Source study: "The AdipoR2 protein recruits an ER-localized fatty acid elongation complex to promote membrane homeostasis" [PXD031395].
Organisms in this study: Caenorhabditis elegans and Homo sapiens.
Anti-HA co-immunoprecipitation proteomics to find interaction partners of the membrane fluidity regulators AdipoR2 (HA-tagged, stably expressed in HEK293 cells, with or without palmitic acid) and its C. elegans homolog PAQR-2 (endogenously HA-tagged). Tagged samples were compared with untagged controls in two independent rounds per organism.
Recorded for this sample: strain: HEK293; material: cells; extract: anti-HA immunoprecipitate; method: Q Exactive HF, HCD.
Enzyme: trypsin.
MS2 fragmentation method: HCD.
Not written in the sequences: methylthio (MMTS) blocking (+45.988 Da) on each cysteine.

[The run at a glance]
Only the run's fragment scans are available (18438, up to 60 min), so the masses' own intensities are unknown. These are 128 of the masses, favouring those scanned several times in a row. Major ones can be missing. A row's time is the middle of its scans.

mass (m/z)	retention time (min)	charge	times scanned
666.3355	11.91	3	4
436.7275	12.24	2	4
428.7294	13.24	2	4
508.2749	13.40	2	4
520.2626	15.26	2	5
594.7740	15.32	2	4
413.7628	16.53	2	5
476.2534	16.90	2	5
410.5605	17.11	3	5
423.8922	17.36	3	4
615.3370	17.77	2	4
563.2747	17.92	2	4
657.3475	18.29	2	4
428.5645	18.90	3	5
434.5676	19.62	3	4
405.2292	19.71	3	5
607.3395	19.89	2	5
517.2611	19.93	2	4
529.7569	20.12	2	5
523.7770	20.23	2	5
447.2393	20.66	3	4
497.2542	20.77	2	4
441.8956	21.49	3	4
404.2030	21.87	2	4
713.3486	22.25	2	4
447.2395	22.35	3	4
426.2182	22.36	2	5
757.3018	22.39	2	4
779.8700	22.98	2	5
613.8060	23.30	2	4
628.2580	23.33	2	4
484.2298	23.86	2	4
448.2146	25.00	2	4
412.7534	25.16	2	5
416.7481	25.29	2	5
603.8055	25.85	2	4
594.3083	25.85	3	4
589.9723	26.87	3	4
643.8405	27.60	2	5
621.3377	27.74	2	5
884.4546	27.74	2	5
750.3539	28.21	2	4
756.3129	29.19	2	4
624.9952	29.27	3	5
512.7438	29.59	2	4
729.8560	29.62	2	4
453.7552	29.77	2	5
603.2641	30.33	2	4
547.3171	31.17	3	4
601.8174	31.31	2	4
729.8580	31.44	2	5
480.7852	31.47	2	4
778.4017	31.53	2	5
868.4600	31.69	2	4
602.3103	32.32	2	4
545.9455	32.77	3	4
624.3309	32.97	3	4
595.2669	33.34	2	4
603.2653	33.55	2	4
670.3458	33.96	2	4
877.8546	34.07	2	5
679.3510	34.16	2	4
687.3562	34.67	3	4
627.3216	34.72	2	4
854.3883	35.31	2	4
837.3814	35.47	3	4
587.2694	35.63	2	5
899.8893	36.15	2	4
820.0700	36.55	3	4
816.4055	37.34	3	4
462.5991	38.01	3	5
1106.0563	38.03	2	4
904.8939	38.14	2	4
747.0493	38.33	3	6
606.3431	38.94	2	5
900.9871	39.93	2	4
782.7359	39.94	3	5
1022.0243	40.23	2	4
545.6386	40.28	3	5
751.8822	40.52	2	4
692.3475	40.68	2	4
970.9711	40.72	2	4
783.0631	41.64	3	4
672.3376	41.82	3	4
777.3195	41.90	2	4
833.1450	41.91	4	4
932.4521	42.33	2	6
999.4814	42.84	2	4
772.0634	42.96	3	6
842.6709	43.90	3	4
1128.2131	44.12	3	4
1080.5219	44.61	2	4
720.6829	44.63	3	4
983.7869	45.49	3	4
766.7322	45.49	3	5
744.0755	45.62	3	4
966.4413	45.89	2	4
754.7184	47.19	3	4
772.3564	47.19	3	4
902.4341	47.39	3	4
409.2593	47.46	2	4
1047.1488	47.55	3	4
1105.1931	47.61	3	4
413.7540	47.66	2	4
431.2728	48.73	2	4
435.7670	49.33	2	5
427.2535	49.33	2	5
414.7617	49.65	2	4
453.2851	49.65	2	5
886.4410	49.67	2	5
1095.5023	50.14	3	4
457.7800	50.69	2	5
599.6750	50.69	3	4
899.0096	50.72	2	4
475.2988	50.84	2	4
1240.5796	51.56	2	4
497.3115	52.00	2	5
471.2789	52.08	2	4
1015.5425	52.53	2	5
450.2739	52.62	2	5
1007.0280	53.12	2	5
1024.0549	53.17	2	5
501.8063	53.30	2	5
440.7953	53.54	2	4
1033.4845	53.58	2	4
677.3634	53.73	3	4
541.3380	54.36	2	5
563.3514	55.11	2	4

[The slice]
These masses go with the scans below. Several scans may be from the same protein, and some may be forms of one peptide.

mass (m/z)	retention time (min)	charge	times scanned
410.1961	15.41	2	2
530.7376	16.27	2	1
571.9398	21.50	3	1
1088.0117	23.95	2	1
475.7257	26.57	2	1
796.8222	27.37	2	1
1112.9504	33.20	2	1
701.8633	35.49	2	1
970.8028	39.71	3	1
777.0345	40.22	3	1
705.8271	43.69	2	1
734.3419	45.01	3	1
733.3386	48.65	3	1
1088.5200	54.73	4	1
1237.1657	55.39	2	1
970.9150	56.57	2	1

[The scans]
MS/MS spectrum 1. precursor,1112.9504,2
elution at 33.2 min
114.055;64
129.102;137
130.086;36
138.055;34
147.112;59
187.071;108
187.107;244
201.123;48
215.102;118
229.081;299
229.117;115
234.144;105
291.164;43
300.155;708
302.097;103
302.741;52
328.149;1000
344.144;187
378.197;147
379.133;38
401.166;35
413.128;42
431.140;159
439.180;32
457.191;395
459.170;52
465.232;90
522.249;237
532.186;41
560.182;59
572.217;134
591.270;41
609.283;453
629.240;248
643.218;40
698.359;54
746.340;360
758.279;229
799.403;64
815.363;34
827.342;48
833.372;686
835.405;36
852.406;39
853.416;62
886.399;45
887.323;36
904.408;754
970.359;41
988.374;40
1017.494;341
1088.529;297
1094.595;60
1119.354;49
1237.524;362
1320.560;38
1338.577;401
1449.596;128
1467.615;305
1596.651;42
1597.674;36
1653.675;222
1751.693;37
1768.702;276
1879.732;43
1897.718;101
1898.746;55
Ranking: {"(+42.01)-ADVEDGEETCALASHSGSSGSK": "99%"}
From: RING-box protein 2 (RNF7, Q9UBF6)
Ions assigned: b1 at 114.055, y1-H2O at 129.102, y1-NH3 at 130.086, y1 at 147.112, int(GE) at 187.071, int(DV-CO) at 187.107, int(VE-CO) at 201.123, int(DV) at 215.102, b2 at 229.081, int(VE) at 229.117, y2 at 234.144, y3 at 291.164, a3 at 300.155, int(EDG) at 302.097, b3 at 328.149, int(DVE) at 344.144, y4 at 378.197, int(VEDG) at 401.166, int(EDGE) at 431.140, b4-H2O at 439.180, b4 at 457.191, int(DVED) at 459.170, y5 at 465.232, y6 at 522.249, b5 at 572.217, y7-H2O at 591.270, y7 at 609.283, b6 at 629.240, y8 at 746.340, b7 at 758.279, y9-H2O at 815.363, y17++ at 827.342, y9 at 833.372, y10-H2O at 886.399, b8 at 887.323, y10 at 904.408, b9-H2O at 970.359, b9 at 988.374, y11 at 1017.494, y12 at 1088.529, b10-H2O at 1119.354, y13 at 1237.524, y14-H2O at 1320.560, y14 at 1338.577, y15-H2O at 1449.596, y15 at 1467.615, y16 at 1596.651, y17 at 1653.675, y18 at 1768.702, y19-H2O at 1879.732

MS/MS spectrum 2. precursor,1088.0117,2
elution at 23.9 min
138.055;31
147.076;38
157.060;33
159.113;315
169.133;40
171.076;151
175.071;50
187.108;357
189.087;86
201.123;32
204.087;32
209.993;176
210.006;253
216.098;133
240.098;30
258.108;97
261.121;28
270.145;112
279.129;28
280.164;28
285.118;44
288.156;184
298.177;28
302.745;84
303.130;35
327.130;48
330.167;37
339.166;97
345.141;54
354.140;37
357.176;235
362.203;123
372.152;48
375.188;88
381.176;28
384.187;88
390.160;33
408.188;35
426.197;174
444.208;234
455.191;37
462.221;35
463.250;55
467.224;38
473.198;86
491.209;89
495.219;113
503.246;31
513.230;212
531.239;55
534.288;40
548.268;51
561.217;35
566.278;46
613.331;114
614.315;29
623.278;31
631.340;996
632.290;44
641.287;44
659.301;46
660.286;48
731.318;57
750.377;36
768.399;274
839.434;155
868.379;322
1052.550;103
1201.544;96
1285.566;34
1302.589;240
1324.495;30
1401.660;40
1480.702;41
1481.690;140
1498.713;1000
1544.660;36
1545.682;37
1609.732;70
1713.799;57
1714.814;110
Ranking: {"SVTSSSQPVTCNVAHPATNTK": "99%"}
Ions assigned: int(SS-CO) at 147.076, int(SS-H2O) at 157.060, a2 at 159.113, int(TS-H2O) at 171.076, int(SS) at 175.071, b2 at 187.108, int(TS) at 189.087, int(VT) at 201.123, int(SQ) at 216.098, b3-H2O at 270.145, int(PVT-H2O) at 280.164, int(SSQ-H2O) at 285.118, b3 at 288.156, int(PVT) at 298.177, int(SSQ) at 303.130, b4-H2O at 357.176, y3 at 362.203, b4 at 375.188, int(PATN) at 384.187, int(SSSQ) at 390.160, b5-H2O at 444.208, b5 at 462.221, y4 at 463.250, b6-H2O at 531.239, y5 at 534.288, int(PVTCN) at 561.217, y6-H2O at 613.331, y6-NH3 at 614.315, y6 at 631.340, b7-H2O at 659.301, b7-NH3 at 660.286, y7 at 768.399, y8 at 839.434, y10 at 1052.550, y11 at 1201.544, y12-NH3 at 1285.566, y12 at 1302.589, y13 at 1401.660, y14-H2O at 1480.702, y14-NH3 at 1481.690, y14 at 1498.713, y15-NH3 at 1609.732, y16 at 1713.799, y16 isotope at 1714.814

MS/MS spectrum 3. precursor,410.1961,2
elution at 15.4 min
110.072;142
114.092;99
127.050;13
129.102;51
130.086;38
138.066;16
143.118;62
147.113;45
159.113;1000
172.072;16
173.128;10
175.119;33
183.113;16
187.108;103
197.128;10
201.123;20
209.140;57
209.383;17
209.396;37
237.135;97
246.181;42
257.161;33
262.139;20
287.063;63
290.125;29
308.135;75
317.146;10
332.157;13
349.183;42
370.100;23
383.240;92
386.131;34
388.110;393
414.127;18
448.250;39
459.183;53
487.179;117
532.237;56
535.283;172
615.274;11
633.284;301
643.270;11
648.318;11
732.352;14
Ranking: {"SVTCHVK": "99%"}
From: Immunoglobulin heavy constant alpha 1 (IGHA1, P01876) (or a close relative)
Ions assigned: imm H at 110.072, y1-H2O at 129.102, y1-NH3 at 130.086, y1 at 147.113, a2 at 159.113, int(VT-CO) at 173.128, int(VT-H2O) at 183.113, b2 at 187.108, int(VT) at 201.123, int(HV-CO) at 209.140, int(HV) at 237.135, y2 at 246.181, int(CH) at 287.063, y5++ at 317.146, int(TCH-H2O) at 370.100, y3 at 383.240, int(CHV) at 386.131, int(TCH) at 388.110, int(VTCH) at 487.179, y4 at 532.237, y5-H2O at 615.274, y5 at 633.284, y6 at 732.352

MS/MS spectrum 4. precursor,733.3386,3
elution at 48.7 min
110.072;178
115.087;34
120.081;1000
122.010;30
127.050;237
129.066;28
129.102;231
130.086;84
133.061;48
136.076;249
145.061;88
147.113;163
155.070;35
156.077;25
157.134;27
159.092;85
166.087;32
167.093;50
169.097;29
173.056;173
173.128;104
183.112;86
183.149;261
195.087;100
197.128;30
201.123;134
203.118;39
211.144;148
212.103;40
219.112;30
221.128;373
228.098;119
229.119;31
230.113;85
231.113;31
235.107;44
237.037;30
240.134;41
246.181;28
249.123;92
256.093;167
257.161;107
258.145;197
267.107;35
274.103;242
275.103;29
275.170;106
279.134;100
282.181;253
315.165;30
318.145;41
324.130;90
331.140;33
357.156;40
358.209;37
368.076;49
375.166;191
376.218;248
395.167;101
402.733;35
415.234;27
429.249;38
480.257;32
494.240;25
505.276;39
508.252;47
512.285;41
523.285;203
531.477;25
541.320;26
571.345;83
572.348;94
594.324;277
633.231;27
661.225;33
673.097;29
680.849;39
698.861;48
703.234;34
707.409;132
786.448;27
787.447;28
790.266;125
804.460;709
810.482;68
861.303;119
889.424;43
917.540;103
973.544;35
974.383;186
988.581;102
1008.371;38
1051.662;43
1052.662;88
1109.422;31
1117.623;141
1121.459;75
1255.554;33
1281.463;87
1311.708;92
Ranking: {"GDTFSCMVGHEALPLAFTQK": "99%"}
From: Immunoglobulin heavy constant alpha 1 (IGHA1, P01876)
Ions assigned: imm H at 110.072, imm F at 120.081, y1-H2O at 129.102, y1-NH3 at 130.086, a2 at 145.061, y1 at 147.113, int(GH-CO) at 167.093, b2 at 173.056, int(LP-CO) at 183.149, int(GH) at 195.087, int(LP) at 211.144, int(TQ-H2O) at 212.103, int(AF) at 219.112, int(TF-CO) at 221.128, int(TQ) at 230.113, int(TF-H2O) at 231.113, int(FS) at 235.107, int(SC) at 237.037, int(TF) at 249.123, b3-H2O at 256.093, y2-H2O at 257.161, y2-NH3 at 258.145, int(HE) at 267.107, b3 at 274.103, y2 at 275.170, int(ALP) at 282.181, int(GHE) at 324.130, y3-H2O at 358.209, int(SCM) at 368.076, y3 at 376.218, int(GHEA) at 395.167, y7++ at 402.733, int(PLAF) at 429.249, y4-H2O at 505.276, y4 at 523.285, y5 at 594.324, y6 at 707.409, y7-H2O at 786.448, y7 at 804.460, y16++ at 889.424, y8 at 917.540, y9 at 988.581, y10 at 1117.623, b12 at 1281.463, y12 at 1311.708

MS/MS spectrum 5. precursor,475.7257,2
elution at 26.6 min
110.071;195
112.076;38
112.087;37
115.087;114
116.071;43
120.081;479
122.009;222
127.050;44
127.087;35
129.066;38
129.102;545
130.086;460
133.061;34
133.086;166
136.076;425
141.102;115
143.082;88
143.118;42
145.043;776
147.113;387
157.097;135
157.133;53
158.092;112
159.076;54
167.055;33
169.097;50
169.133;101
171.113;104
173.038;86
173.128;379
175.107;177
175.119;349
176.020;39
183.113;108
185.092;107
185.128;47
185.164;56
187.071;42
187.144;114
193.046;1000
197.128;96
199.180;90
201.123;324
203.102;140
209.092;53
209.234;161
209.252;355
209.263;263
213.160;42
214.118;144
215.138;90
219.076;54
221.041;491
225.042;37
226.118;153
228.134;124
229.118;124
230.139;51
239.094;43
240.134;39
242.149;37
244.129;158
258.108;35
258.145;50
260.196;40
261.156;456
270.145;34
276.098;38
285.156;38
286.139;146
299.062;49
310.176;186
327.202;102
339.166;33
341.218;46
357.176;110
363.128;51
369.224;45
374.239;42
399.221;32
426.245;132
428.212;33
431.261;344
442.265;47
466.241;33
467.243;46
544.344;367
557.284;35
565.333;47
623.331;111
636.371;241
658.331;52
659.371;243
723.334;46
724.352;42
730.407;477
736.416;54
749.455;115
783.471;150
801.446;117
Ranking: {"CAADLGLNK": "99%"}
From: Adenosine 5'-monophosphoramidase HINT1 (HINT1, P49773)
Ions assigned: a1 at 122.009, y1-H2O at 129.102, y1-NH3 at 130.086, y1 at 147.113, a2 at 193.046, b2 at 221.041, y2-NH3 at 244.129, int(AAD) at 258.108, y2 at 261.156, int(GLN) at 285.156, int(DLG) at 286.139, int(ADLG) at 357.176, y3 at 374.239, int(DLGL) at 399.221, y4 at 431.261, y5 at 544.344, y6 at 659.371, y7 at 730.407, y8 at 801.446

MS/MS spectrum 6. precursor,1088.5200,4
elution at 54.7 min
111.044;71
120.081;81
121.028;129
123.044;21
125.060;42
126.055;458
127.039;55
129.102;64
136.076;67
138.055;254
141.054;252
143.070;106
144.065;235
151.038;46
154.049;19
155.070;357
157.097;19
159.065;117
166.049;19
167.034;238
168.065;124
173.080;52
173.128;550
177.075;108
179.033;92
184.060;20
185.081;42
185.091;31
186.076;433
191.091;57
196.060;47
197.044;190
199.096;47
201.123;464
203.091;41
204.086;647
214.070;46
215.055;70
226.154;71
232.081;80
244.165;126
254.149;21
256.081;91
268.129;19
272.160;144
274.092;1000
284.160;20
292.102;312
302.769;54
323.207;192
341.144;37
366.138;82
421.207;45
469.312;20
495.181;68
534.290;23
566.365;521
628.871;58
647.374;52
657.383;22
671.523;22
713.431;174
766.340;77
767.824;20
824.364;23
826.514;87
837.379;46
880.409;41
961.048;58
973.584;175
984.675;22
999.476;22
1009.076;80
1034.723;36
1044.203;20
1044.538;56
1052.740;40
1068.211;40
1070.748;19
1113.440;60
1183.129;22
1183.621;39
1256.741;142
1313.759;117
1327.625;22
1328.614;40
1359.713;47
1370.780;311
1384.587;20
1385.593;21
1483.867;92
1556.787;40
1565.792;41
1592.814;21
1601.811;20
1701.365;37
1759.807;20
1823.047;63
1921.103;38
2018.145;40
Ranking: no reliable match

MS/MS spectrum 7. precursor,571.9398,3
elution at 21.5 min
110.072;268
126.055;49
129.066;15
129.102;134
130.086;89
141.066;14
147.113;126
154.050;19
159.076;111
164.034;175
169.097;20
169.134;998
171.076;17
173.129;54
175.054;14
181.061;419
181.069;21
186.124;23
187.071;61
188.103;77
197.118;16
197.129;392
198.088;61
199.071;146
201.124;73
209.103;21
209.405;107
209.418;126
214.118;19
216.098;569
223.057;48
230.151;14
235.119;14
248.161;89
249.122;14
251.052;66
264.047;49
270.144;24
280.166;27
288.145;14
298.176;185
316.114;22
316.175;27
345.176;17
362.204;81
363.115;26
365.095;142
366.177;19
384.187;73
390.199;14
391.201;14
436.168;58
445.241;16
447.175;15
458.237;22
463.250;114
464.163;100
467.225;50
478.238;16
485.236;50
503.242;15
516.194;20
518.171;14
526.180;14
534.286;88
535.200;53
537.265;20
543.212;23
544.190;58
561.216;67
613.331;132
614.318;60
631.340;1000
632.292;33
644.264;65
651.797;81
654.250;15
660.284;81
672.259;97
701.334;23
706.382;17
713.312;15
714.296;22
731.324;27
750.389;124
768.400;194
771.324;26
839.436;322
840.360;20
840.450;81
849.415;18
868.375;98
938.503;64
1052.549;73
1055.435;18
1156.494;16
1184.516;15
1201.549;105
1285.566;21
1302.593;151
Relative to scan 2, this peptide measures about 461.21 Da lighter. Shared peaks include that scan's y4, y5, y6, y7, y8, y10, y11 and y12.
Ranking: {"SQPVTCNVAHPATNTK": "99%"}
Ions assigned: imm H at 110.072, y1-H2O at 129.102, y1-NH3 at 130.086, y1 at 147.113, int(PA) at 169.097, int(PV-CO) at 169.134, int(VT-CO) at 173.129, int(NV-CO) at 186.124, a2 at 188.103, int(PV) at 197.129, b2-H2O at 198.088, b2-NH3 at 199.071, int(VT) at 201.124, int(AH) at 209.103, int(NV) at 214.118, b2 at 216.098, int(TC-CO) at 223.057, y2-H2O at 230.151, int(HP) at 235.119, y2 at 248.161, int(TC) at 251.052, int(CN) at 264.047, int(PAT) at 270.144, int(PVT-H2O) at 280.166, int(PVT) at 298.176, y6++ at 316.175, y3-NH3 at 345.176, y3 at 362.204, int(CNV) at 363.115, int(TCN) at 365.095, int(PATN) at 384.187, y4-H2O at 445.241, int(PVTC) at 447.175, y4 at 463.250, int(VTCN) at 464.163, int(PATNT) at 485.236, y5 at 534.286, int(PVTCN) at 561.216, y6-H2O at 613.331, y6-NH3 at 614.318, y6 at 631.340, y12++ at 651.797, int(PVTCNV) at 660.284, y13++ at 701.334, y7-H2O at 750.389, y7 at 768.400, y8 at 839.436, y9 at 938.503, y10 at 1052.549, y11-NH3 at 1184.516, y11 at 1201.549, y12-NH3 at 1285.566, y12 at 1302.593

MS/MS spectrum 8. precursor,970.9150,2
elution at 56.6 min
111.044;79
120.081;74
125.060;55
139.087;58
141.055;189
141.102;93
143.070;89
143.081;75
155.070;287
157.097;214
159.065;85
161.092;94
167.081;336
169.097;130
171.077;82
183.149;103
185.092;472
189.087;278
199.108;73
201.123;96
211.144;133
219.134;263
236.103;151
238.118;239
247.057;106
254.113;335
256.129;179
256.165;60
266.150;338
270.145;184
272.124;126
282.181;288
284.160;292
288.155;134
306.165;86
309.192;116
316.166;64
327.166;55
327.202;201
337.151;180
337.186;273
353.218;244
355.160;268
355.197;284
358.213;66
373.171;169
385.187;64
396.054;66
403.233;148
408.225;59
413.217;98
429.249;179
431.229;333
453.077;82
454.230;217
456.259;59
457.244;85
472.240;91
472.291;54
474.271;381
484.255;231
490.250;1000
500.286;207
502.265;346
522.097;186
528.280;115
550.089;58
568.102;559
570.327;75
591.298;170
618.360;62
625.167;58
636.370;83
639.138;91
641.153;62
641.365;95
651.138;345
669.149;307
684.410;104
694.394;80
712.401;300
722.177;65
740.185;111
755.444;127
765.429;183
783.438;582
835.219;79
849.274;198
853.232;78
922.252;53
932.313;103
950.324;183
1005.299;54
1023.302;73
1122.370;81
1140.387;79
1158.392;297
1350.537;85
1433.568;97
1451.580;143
Ranking: {"APSVFPLAPCCGDTPSSTV": "99%"}
Ions assigned: imm F at 120.081, a2 at 141.102, b2 at 169.097, y2-H2O at 201.123, y2 at 219.134, b3-H2O at 238.118, int(PSS-H2O) at 254.113, b3 at 256.129, int(PSV-H2O) at 266.150, int(PSS) at 272.124, int(PLA) at 282.181, int(PSV) at 284.160, y3-H2O at 288.155, y3 at 306.165, a4 at 327.202, b4-H2O at 337.186, b4 at 355.197, int(FPL) at 358.213, int(TPSS) at 373.171, int(PCC) at 396.054, int(FPLA) at 429.249, int(PSVF) at 431.229, int(PCCG) at 453.077, y5-H2O at 472.240, a5 at 474.271, b5-H2O at 484.255, y5 at 490.250, b5 at 502.265, int(PSVFP) at 528.280, int(PCCGD) at 568.102, y6 at 591.298, int(PSVFPL) at 641.365, int(PCCGDT) at 669.149, a7 at 684.410, b7-H2O at 694.394, b7 at 712.401, a8 at 755.444, b8-H2O at 765.429, b8 at 783.438, y11-H2O at 1140.387, y11 at 1158.392, b13 at 1350.537, b14-H2O at 1433.568, b14 at 1451.580

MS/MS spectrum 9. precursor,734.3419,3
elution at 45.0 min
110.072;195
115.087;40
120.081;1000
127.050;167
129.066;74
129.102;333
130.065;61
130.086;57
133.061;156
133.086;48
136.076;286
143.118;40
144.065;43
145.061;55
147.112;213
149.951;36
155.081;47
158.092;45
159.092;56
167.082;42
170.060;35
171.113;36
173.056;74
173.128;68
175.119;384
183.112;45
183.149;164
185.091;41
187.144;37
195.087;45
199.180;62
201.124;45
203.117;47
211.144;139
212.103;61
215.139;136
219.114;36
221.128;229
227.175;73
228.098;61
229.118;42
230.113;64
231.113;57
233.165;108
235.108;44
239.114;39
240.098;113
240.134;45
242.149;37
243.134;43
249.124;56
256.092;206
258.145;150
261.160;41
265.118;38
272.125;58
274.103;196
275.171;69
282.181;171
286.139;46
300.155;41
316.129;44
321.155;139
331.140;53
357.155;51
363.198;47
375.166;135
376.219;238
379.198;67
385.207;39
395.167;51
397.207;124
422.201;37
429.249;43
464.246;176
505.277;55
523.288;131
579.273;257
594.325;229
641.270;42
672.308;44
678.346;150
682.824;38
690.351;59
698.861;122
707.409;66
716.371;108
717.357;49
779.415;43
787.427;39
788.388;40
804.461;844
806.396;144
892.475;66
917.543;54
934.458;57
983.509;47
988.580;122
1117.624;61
Ranking: {"GDTFSCMVGHEALPLAFTQK with an M+3 precursor": "99%"}
From: Immunoglobulin heavy constant alpha 1 (IGHA1, P01876)
Ions assigned: imm H at 110.072, imm F at 120.081, y1-H2O at 129.102, y1-NH3 at 130.086, a2 at 145.061, y1 at 147.112, b2 at 173.056, b3-H2O at 256.092, y2-NH3 at 258.145, b3 at 274.103, y2 at 275.171, int(ALP) at 282.181, y3 at 376.219, int(GHEA) at 395.167, int(PLAF) at 429.249, y4-H2O at 505.277, y4 at 523.288, y5 at 594.325, y6 at 707.409, y7-NH3 at 787.427, y7 at 804.461, y8 at 917.543, y9 at 988.580, y10 at 1117.624

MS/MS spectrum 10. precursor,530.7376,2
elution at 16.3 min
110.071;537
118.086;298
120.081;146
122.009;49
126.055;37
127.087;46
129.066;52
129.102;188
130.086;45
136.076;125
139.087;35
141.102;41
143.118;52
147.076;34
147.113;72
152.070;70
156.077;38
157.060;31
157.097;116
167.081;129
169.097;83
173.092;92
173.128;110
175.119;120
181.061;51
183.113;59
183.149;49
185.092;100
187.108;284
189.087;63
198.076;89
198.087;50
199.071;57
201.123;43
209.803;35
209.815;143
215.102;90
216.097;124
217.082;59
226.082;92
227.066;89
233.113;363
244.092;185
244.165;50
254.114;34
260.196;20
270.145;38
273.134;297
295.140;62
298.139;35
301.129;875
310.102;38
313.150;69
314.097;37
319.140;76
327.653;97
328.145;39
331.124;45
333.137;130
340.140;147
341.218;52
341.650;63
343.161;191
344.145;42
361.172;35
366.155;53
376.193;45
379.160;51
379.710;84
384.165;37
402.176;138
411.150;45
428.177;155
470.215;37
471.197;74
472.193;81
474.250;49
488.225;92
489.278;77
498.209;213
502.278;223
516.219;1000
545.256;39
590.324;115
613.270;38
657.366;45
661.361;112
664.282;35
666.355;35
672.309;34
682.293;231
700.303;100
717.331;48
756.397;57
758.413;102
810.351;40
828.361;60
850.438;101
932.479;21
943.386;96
Ranking: {"HYTNPSQDV": "99%"}
From: Immunoglobulin heavy constant alpha 1 (IGHA1, P01876)
Ions assigned: imm H at 110.071, y1 at 118.086, imm Y at 136.076, int(PS-CO) at 157.097, int(PS-H2O) at 167.081, int(PS) at 185.092, int(TN-H2O) at 198.087, y2-H2O at 215.102, int(TN) at 216.097, y2 at 233.113, int(QD) at 244.092, a2 at 273.134, int(TNP-H2O) at 295.140, b2 at 301.129, int(TNP) at 313.150, int(SQD) at 331.124, b6-H2O++ at 341.650, y3-H2O at 343.161, y3-NH3 at 344.145, y3 at 361.172, int(YTN) at 379.160, b3-H2O at 384.165, b3 at 402.176, int(PSQD) at 428.177, b8++ at 472.193, a4 at 488.225, b4-H2O at 498.209, b4 at 516.219, y5 at 545.256, b5 at 613.270, a6 at 672.309, b6-H2O at 682.293, b6 at 700.303, b7-H2O at 810.351, b7 at 828.361, b8 at 943.386

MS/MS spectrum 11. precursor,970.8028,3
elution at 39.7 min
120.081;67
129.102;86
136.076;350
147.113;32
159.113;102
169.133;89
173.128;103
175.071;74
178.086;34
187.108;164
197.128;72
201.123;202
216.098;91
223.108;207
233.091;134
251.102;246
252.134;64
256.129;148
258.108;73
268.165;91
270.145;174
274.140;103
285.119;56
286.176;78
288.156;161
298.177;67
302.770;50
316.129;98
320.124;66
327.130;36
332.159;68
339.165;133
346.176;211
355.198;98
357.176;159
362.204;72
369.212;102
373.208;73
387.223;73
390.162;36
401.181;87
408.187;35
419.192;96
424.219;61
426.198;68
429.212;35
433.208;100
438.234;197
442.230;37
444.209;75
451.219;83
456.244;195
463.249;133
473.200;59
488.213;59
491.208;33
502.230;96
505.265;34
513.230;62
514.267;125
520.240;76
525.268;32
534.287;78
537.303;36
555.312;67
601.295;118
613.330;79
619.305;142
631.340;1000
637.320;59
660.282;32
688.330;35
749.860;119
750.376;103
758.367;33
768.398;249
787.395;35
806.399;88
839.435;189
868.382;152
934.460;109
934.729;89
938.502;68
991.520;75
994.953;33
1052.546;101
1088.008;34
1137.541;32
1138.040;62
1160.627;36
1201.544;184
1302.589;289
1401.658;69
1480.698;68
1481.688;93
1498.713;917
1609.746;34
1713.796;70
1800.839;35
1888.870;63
Against scan 2, this peptide measures about 735.38 Da heavier. The peaks in common include scan 2's y7, y8, y10, y11, y12, y13, y14 and y16.
Ranking: {"YSLSSVVSVTSSSQPVTCNVAHPATNTK": "99%"}
Ions assigned: y1-H2O at 129.102, imm Y at 136.076, y1 at 147.113, int(SV-CO) at 159.113, int(PV-CO) at 169.133, int(SL-CO) at 173.128, int(SS) at 175.071, int(SV) at 187.108, int(PV) at 197.128, int(SL) at 201.123, int(SQ) at 216.098, a2 at 223.108, b2-H2O at 233.091, b2 at 251.102, int(PAT-H2O) at 252.134, int(SSV-H2O) at 256.129, int(SVV-H2O) at 268.165, int(PAT) at 270.145, int(SSV) at 274.140, int(SVV) at 286.176, int(SLS) at 288.156, int(PVT) at 298.177, b3-H2O at 346.176, y3 at 362.204, int(SSVV) at 373.208, int(LSSV) at 387.223, int(SSSQ) at 390.162, b4-H2O at 433.208, b4 at 451.219, y4 at 463.249, b5-H2O at 520.240, y5 at 534.287, y6-H2O at 613.330, b6-H2O at 619.305, y6 at 631.340, b6 at 637.320, int(PVTCNV) at 660.282, y14++ at 749.860, y7 at 768.398, y8 at 839.435, y9 at 938.502, y19++ at 994.953, y10 at 1052.546, y21++ at 1088.008, y22++ at 1137.541, y22++ isotope at 1138.040, y11 at 1201.544, y12 at 1302.589, y13 at 1401.658, y14-H2O at 1480.698, y14-NH3 at 1481.688, y14 at 1498.713, y15-NH3 at 1609.746, y16 at 1713.796, y17 at 1800.839

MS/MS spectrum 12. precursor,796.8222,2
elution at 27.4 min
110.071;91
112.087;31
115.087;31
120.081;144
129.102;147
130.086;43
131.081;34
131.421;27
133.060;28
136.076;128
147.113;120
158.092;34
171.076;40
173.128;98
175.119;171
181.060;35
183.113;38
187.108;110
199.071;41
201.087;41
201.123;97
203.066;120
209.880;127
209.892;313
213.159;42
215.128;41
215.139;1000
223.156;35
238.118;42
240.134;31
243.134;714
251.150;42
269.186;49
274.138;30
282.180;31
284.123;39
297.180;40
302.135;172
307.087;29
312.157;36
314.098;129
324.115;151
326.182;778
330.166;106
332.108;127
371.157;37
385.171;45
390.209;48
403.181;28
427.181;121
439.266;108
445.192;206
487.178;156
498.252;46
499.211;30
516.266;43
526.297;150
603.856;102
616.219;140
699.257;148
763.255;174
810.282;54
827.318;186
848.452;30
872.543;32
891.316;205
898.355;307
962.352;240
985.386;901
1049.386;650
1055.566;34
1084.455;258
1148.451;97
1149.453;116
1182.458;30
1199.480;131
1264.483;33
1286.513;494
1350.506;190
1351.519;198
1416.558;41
Ranking: {"LESDVSAQM(+15.99)EYCR": "99%"}
From: Fibrinogen beta chain (FGB, P02675)
Ions assigned: imm R-NH3 at 112.087, imm Y at 136.076, y1-NH3 at 158.092, y1 at 175.119, a2 at 215.139, b2 at 243.134, int(SDV-H2O) at 284.123, int(SDV) at 302.135, y2-NH3 at 307.087, b3-H2O at 312.157, int(ESD-H2O) at 314.098, y2 at 324.115, b3 at 330.166, int(ESD) at 332.108, b4-H2O at 427.181, b4 at 445.192, y3 at 487.178, y4 at 616.219, y5-CH4SO at 699.257, y5 at 763.255, y6-CH4SO at 827.318, y6 at 891.316, y7-CH4SO at 898.355, y7 at 962.352, y8-CH4SO at 985.386, y8 at 1049.386, y9-CH4SO at 1084.455, y9 at 1148.451, y9 isotope at 1149.453, y10-CH4SO at 1199.480, y11-CH4SO at 1286.513, y11 at 1350.506, y11 isotope at 1351.519

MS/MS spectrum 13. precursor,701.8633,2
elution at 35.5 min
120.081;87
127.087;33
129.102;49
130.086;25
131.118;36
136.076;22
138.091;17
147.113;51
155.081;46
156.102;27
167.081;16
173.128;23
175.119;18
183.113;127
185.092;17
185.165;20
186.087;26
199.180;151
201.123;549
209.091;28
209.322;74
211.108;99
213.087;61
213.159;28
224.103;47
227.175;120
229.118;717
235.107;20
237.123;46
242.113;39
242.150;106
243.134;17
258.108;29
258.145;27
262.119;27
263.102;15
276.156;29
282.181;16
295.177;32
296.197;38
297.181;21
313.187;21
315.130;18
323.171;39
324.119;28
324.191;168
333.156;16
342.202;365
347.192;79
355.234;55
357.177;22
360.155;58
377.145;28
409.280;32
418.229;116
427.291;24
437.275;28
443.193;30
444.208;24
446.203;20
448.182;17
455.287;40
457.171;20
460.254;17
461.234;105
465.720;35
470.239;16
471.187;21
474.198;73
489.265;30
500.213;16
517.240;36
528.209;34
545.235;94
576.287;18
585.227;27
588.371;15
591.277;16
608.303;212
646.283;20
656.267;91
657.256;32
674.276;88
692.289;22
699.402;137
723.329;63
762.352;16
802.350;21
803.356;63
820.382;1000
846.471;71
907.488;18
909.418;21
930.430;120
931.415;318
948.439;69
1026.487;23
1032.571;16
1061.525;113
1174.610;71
Ranking: {"EVLLQPDFNAEK": "99%"}
From: Lipocalin-15 (LCN15, Q6UWW0)
Ions assigned: imm F at 120.081, y1-H2O at 129.102, y1-NH3 at 130.086, y1 at 147.113, int(PD-CO) at 185.092, int(VL-CO) at 185.165, int(NA) at 186.087, int(LL-CO) at 199.180, a2 at 201.123, b2-H2O at 211.108, int(PD) at 213.087, int(VL) at 213.159, int(LL) at 227.175, b2 at 229.118, int(DF-CO) at 235.107, int(LQ) at 242.150, y2-H2O at 258.145, int(FN) at 262.119, int(DF) at 263.102, y2 at 276.156, int(NAE) at 315.130, b3-H2O at 324.191, int(FNA) at 333.156, b3 at 342.202, y3 at 347.192, int(LLQ) at 355.234, int(PDF) at 360.155, int(DFN) at 377.145, a4 at 427.291, b4-H2O at 437.275, y4-NH3 at 444.208, int(DFNA) at 448.182, b4 at 455.287, y4 at 461.234, y8-H2O++ at 465.720, int(PDFN) at 474.198, int(PDFNA) at 545.235, y5-NH3 at 591.277, y5 at 608.303, int(PDFNAE) at 674.276, y6 at 723.329, y7-NH3 at 803.356, y7 at 820.382, y8-H2O at 930.430, y8-NH3 at 931.415, y8 at 948.439, y9 at 1061.525, y10 at 1174.610

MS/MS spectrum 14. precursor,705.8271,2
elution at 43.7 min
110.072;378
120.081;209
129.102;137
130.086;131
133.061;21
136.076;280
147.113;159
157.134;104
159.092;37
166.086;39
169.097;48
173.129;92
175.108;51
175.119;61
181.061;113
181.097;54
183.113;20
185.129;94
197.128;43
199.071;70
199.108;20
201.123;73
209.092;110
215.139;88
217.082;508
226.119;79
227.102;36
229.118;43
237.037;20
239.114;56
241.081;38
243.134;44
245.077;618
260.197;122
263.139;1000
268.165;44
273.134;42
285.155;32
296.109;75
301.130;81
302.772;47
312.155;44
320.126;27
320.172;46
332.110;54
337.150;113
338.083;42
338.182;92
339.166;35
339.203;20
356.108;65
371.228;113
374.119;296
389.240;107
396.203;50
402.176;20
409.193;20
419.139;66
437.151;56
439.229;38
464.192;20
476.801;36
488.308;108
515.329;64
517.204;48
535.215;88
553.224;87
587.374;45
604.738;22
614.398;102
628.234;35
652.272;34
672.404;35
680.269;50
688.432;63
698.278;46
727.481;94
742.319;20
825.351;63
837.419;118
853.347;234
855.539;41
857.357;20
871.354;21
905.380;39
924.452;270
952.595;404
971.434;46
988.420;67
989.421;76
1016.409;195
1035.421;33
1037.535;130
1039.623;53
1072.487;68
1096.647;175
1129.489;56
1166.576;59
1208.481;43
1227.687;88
Ranking: {"DEELSCTVVELK": "99%"}
From: Alpha-1-antichymotrypsin (SERPINA3, P01011)
Ions assigned: y1-H2O at 129.102, y1-NH3 at 130.086, y1 at 147.113, a2 at 217.082, b2 at 245.077, y2 at 260.197, int(SCT) at 338.083, b3-H2O at 356.108, y3-H2O at 371.228, b3 at 374.119, y3 at 389.240, int(SCTV) at 437.151, y4 at 488.308, y5 at 587.374, y7 at 837.419, y8 at 924.452, y9 at 1037.535, y10 at 1166.576
Apparently also in the isolation window: ALMGSPQLVAAVVR (2+, m/z 706.41): y1 at 175.119, b2 at 185.129, y5 at 515.329, y6 at 614.398, y7 at 727.481, y8 at 855.539, y9 at 952.595, y10 at 1039.623, y11 at 1096.647, y12 at 1227.687

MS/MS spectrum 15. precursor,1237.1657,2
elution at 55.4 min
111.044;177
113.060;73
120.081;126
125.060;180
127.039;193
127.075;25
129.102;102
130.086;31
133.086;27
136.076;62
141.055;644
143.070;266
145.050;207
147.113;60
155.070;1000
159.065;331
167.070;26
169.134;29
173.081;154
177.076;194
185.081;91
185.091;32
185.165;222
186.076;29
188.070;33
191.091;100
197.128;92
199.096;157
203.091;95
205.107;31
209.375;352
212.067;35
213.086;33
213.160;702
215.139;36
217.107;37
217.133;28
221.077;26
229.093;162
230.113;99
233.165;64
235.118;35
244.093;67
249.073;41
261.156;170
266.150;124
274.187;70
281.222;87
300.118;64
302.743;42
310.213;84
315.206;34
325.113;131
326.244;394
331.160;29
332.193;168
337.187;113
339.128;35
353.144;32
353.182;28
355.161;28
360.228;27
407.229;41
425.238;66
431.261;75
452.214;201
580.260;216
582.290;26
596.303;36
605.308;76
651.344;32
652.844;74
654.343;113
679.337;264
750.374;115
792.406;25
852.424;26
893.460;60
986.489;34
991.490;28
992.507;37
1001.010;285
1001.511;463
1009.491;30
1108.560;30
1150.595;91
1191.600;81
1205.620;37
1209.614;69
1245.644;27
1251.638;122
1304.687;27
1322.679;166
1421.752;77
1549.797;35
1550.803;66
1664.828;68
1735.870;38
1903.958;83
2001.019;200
Ranking: {"VLIFPPAADQVATGTVTIVCVANK": "99%"}
Ions assigned: imm F at 120.081, y1-H2O at 129.102, y1-NH3 at 130.086, y1 at 147.113, a2 at 185.165, b2 at 213.160, int(ATG) at 230.113, y2 at 261.156, int(PPA) at 266.150, b3 at 326.244, int(ATGT) at 331.160, y3 at 332.193, int(PPAA) at 337.187, int(PAAD) at 355.161, y4 at 431.261, int(PPAAD) at 452.214, y5 at 580.260, int(PAADQV) at 582.290, y13-H2O++ at 652.844, y7 at 792.406, y8 at 893.460, y20++ at 1001.010, y20++ isotope at 1001.511, y11 at 1150.595, y12 at 1251.638, y13 at 1322.679, y14 at 1421.752, y15 at 1549.797, y15 isotope at 1550.803, y16 at 1664.828, y17 at 1735.870, y19 at 1903.958, y20 at 2001.019

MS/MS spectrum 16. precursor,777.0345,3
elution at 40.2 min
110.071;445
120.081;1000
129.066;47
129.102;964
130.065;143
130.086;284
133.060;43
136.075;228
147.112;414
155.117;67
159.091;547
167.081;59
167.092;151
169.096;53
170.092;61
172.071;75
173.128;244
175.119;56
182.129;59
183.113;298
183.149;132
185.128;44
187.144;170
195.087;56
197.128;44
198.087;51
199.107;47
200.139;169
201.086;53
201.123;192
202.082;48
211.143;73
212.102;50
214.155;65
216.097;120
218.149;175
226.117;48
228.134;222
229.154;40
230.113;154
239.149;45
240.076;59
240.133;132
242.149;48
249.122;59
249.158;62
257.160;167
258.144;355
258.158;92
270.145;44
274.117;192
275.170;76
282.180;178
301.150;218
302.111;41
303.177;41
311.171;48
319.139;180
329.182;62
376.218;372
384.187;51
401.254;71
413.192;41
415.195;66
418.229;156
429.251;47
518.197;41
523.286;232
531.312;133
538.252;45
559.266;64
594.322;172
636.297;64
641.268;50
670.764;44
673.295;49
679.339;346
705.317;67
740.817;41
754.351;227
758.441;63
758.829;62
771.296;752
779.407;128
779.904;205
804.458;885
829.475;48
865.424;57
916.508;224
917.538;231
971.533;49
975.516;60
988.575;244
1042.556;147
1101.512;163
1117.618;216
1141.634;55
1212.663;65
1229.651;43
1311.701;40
Ranking: {"KGDTFSCMVGHEALPLAFTQK with an M+3 precursor": "90%"}
From: Immunoglobulin heavy constant alpha 1 (IGHA1, P01876)
Ions assigned: imm H at 110.071, imm F at 120.081, y1-H2O at 129.102, y1-NH3 at 130.086, y1 at 147.112, b2-NH3 at 169.096, y2-H2O at 257.160, y2-NH3 at 258.144, y2 at 275.170, int(ALP) at 282.180, b3 at 301.150, y3 at 376.218, b4-H2O at 384.187, int(PLAF) at 429.251, y4 at 523.286, y5 at 594.322, b6 at 636.297, y7 at 804.458, y8 at 917.538, y9 at 988.575, y10 at 1117.618, y12 at 1311.701

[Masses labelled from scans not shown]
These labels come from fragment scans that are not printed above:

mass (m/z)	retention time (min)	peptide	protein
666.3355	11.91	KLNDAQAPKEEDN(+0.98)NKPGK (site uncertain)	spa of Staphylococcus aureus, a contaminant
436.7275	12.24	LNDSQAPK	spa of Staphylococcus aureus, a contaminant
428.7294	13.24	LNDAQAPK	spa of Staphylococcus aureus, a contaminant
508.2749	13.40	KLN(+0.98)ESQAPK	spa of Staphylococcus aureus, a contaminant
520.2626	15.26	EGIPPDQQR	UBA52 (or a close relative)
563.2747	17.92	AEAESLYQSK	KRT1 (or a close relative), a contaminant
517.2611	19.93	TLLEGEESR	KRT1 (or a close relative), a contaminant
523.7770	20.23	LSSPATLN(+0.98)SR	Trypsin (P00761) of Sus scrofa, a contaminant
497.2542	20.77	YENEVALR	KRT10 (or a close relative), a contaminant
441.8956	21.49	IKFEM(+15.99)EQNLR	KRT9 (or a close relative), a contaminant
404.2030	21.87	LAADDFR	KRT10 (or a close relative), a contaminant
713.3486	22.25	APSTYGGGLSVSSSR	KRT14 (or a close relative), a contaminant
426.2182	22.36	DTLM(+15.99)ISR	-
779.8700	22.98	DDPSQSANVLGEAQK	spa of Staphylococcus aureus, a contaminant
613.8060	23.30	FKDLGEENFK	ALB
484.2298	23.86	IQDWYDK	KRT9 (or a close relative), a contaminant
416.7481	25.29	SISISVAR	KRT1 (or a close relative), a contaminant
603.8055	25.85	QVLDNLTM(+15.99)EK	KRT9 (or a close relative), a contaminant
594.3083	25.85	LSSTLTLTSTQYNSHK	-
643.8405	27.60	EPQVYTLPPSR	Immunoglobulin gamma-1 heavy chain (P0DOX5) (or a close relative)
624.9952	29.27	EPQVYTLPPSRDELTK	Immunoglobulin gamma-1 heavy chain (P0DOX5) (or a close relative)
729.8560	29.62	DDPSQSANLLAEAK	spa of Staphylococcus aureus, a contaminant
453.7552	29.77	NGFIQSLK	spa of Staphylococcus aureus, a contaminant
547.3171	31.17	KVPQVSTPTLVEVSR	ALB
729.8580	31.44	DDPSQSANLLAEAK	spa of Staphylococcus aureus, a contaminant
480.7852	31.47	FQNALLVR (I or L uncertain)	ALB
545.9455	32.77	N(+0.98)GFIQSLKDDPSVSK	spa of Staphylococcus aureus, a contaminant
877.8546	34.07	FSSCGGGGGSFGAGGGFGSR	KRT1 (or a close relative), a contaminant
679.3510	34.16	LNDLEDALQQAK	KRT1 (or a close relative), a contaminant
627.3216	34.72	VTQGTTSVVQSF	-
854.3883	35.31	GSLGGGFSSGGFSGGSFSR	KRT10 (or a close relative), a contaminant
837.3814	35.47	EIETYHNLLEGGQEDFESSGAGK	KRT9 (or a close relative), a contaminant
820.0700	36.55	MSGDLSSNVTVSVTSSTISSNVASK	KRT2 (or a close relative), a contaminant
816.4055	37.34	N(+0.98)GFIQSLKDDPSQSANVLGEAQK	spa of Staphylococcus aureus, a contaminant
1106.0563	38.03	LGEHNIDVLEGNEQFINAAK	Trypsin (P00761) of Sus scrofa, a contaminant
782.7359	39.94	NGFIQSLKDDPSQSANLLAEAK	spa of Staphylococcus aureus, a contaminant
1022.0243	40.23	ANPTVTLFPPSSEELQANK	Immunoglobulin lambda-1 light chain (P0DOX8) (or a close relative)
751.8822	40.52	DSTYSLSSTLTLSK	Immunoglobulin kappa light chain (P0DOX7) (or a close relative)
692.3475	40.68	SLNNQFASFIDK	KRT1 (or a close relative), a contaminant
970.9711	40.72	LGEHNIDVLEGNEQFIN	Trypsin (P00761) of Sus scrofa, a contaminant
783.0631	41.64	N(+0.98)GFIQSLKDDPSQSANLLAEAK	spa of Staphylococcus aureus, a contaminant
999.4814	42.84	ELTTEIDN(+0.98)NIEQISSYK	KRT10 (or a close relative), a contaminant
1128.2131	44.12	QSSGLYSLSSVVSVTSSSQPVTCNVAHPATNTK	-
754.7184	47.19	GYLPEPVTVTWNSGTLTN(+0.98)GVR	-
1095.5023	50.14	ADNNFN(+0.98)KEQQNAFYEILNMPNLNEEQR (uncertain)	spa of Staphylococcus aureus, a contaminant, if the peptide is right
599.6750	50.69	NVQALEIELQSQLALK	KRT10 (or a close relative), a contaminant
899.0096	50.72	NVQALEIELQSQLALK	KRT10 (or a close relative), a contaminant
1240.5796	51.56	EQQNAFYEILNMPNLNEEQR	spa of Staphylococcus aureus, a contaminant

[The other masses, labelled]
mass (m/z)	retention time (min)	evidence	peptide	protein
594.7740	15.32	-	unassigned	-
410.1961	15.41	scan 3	SVTCHVK	IGHA1 (or a close relative)
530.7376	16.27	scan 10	HYTNPSQDV	IGHA1
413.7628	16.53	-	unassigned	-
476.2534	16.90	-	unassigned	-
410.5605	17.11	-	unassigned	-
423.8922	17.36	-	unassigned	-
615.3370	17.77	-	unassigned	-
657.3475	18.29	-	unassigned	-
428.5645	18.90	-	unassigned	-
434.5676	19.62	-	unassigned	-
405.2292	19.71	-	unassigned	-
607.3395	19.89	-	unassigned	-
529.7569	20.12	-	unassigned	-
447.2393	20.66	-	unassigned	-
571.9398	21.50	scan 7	SQPVTCNVAHPATNTK	-
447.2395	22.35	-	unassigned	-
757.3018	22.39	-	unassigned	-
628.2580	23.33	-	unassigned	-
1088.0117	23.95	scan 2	SVTSSSQPVTCNVAHPATNTK	-
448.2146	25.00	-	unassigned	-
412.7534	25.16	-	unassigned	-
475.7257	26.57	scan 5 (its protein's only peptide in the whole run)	CAADLGLNK	HINT1 (rests on one peptide)
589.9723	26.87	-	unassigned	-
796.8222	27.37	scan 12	LESDVSAQM(+15.99)EYCR	FGB
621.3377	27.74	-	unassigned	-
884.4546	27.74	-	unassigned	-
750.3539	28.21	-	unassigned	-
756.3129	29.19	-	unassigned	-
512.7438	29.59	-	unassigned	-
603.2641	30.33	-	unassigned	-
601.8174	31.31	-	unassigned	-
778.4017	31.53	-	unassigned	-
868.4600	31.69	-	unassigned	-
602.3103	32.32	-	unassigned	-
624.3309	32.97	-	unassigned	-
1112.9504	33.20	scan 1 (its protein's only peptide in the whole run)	(+42.01)-ADVEDGEETCALASHSGSSGSK	RNF7 (rests on one peptide)
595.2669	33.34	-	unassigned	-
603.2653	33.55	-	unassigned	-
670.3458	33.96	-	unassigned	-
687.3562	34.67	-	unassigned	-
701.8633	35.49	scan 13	EVLLQPDFNAEK	LCN15
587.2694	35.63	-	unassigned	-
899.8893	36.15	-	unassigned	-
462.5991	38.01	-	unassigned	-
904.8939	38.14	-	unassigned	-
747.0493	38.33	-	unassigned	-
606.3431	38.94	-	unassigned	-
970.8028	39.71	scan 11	YSLSSVVSVTSSSQPVTCNVAHPATNTK	-
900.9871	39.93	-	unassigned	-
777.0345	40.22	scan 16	KGDTFSCMVGHEALPLAFTQK with an M+3 precursor	IGHA1
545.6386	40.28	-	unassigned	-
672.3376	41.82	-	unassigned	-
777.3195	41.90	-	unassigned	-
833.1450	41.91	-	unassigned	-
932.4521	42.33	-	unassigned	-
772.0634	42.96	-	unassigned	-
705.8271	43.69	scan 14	DEELSCTVVELK	SERPINA3
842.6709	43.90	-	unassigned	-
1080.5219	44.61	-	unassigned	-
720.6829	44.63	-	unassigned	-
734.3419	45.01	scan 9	GDTFSCMVGHEALPLAFTQK with an M+3 precursor	IGHA1
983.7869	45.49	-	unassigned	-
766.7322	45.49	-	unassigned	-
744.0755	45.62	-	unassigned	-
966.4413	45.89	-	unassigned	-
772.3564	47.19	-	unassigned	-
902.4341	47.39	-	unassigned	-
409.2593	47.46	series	probably a PEG-type polymer or detergent, in a series 44.026 Da apart in neutral mass	-
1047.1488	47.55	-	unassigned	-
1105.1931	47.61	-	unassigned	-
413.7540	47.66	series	probably a PEG-type polymer or detergent, in a series 44.026 Da apart in neutral mass	-
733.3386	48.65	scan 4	GDTFSCMVGHEALPLAFTQK	IGHA1
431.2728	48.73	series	probably a PEG-type polymer or detergent, in a series 44.026 Da apart in neutral mass	-
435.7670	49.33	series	probably a PEG-type polymer or detergent, in a series 44.026 Da apart in neutral mass	-
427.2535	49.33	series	probably a PEG-type polymer or detergent, in a series 44.026 Da apart in neutral mass	-
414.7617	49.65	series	probably a PEG-type polymer or detergent, in a series 44.026 Da apart in neutral mass	-
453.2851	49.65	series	probably a PEG-type polymer or detergent, in a series 44.026 Da apart in neutral mass	-
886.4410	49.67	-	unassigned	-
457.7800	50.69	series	probably a PEG-type polymer or detergent, in a series 44.026 Da apart in neutral mass	-
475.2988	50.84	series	probably a PEG-type polymer or detergent, in a series 44.026 Da apart in neutral mass	-
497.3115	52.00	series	probably a PEG-type polymer or detergent, in a series 44.026 Da apart in neutral mass	-
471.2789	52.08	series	probably a PEG-type polymer or detergent, in a series 44.026 Da apart in neutral mass	-
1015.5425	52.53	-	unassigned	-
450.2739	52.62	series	probably a PEG-type polymer or detergent, in a series 44.026 Da apart in neutral mass	-
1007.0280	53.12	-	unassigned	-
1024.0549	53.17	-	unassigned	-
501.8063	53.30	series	probably a PEG-type polymer or detergent, in a series 44.026 Da apart in neutral mass	-
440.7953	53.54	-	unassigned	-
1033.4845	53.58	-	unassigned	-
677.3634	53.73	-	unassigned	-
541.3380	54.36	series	probably a PEG-type polymer or detergent, in a series 44.026 Da apart in neutral mass	-
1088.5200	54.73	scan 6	unassigned	-
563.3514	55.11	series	probably a PEG-type polymer or detergent, in a series 44.026 Da apart in neutral mass	-
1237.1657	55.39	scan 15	VLIFPPAADQVATGTVTIVCVANK	-
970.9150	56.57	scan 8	APSVFPLAPCCGDTPSSTV	-

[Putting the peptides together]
- Scans 3, 4, 9, 10 and 16: 4 peptides of Immunoglobulin heavy constant alpha 1 (IGHA1, P01876). These scans cover residues 82-97 and 307-327 of its 398 residues. 1 of the peptides could also come from a close relative.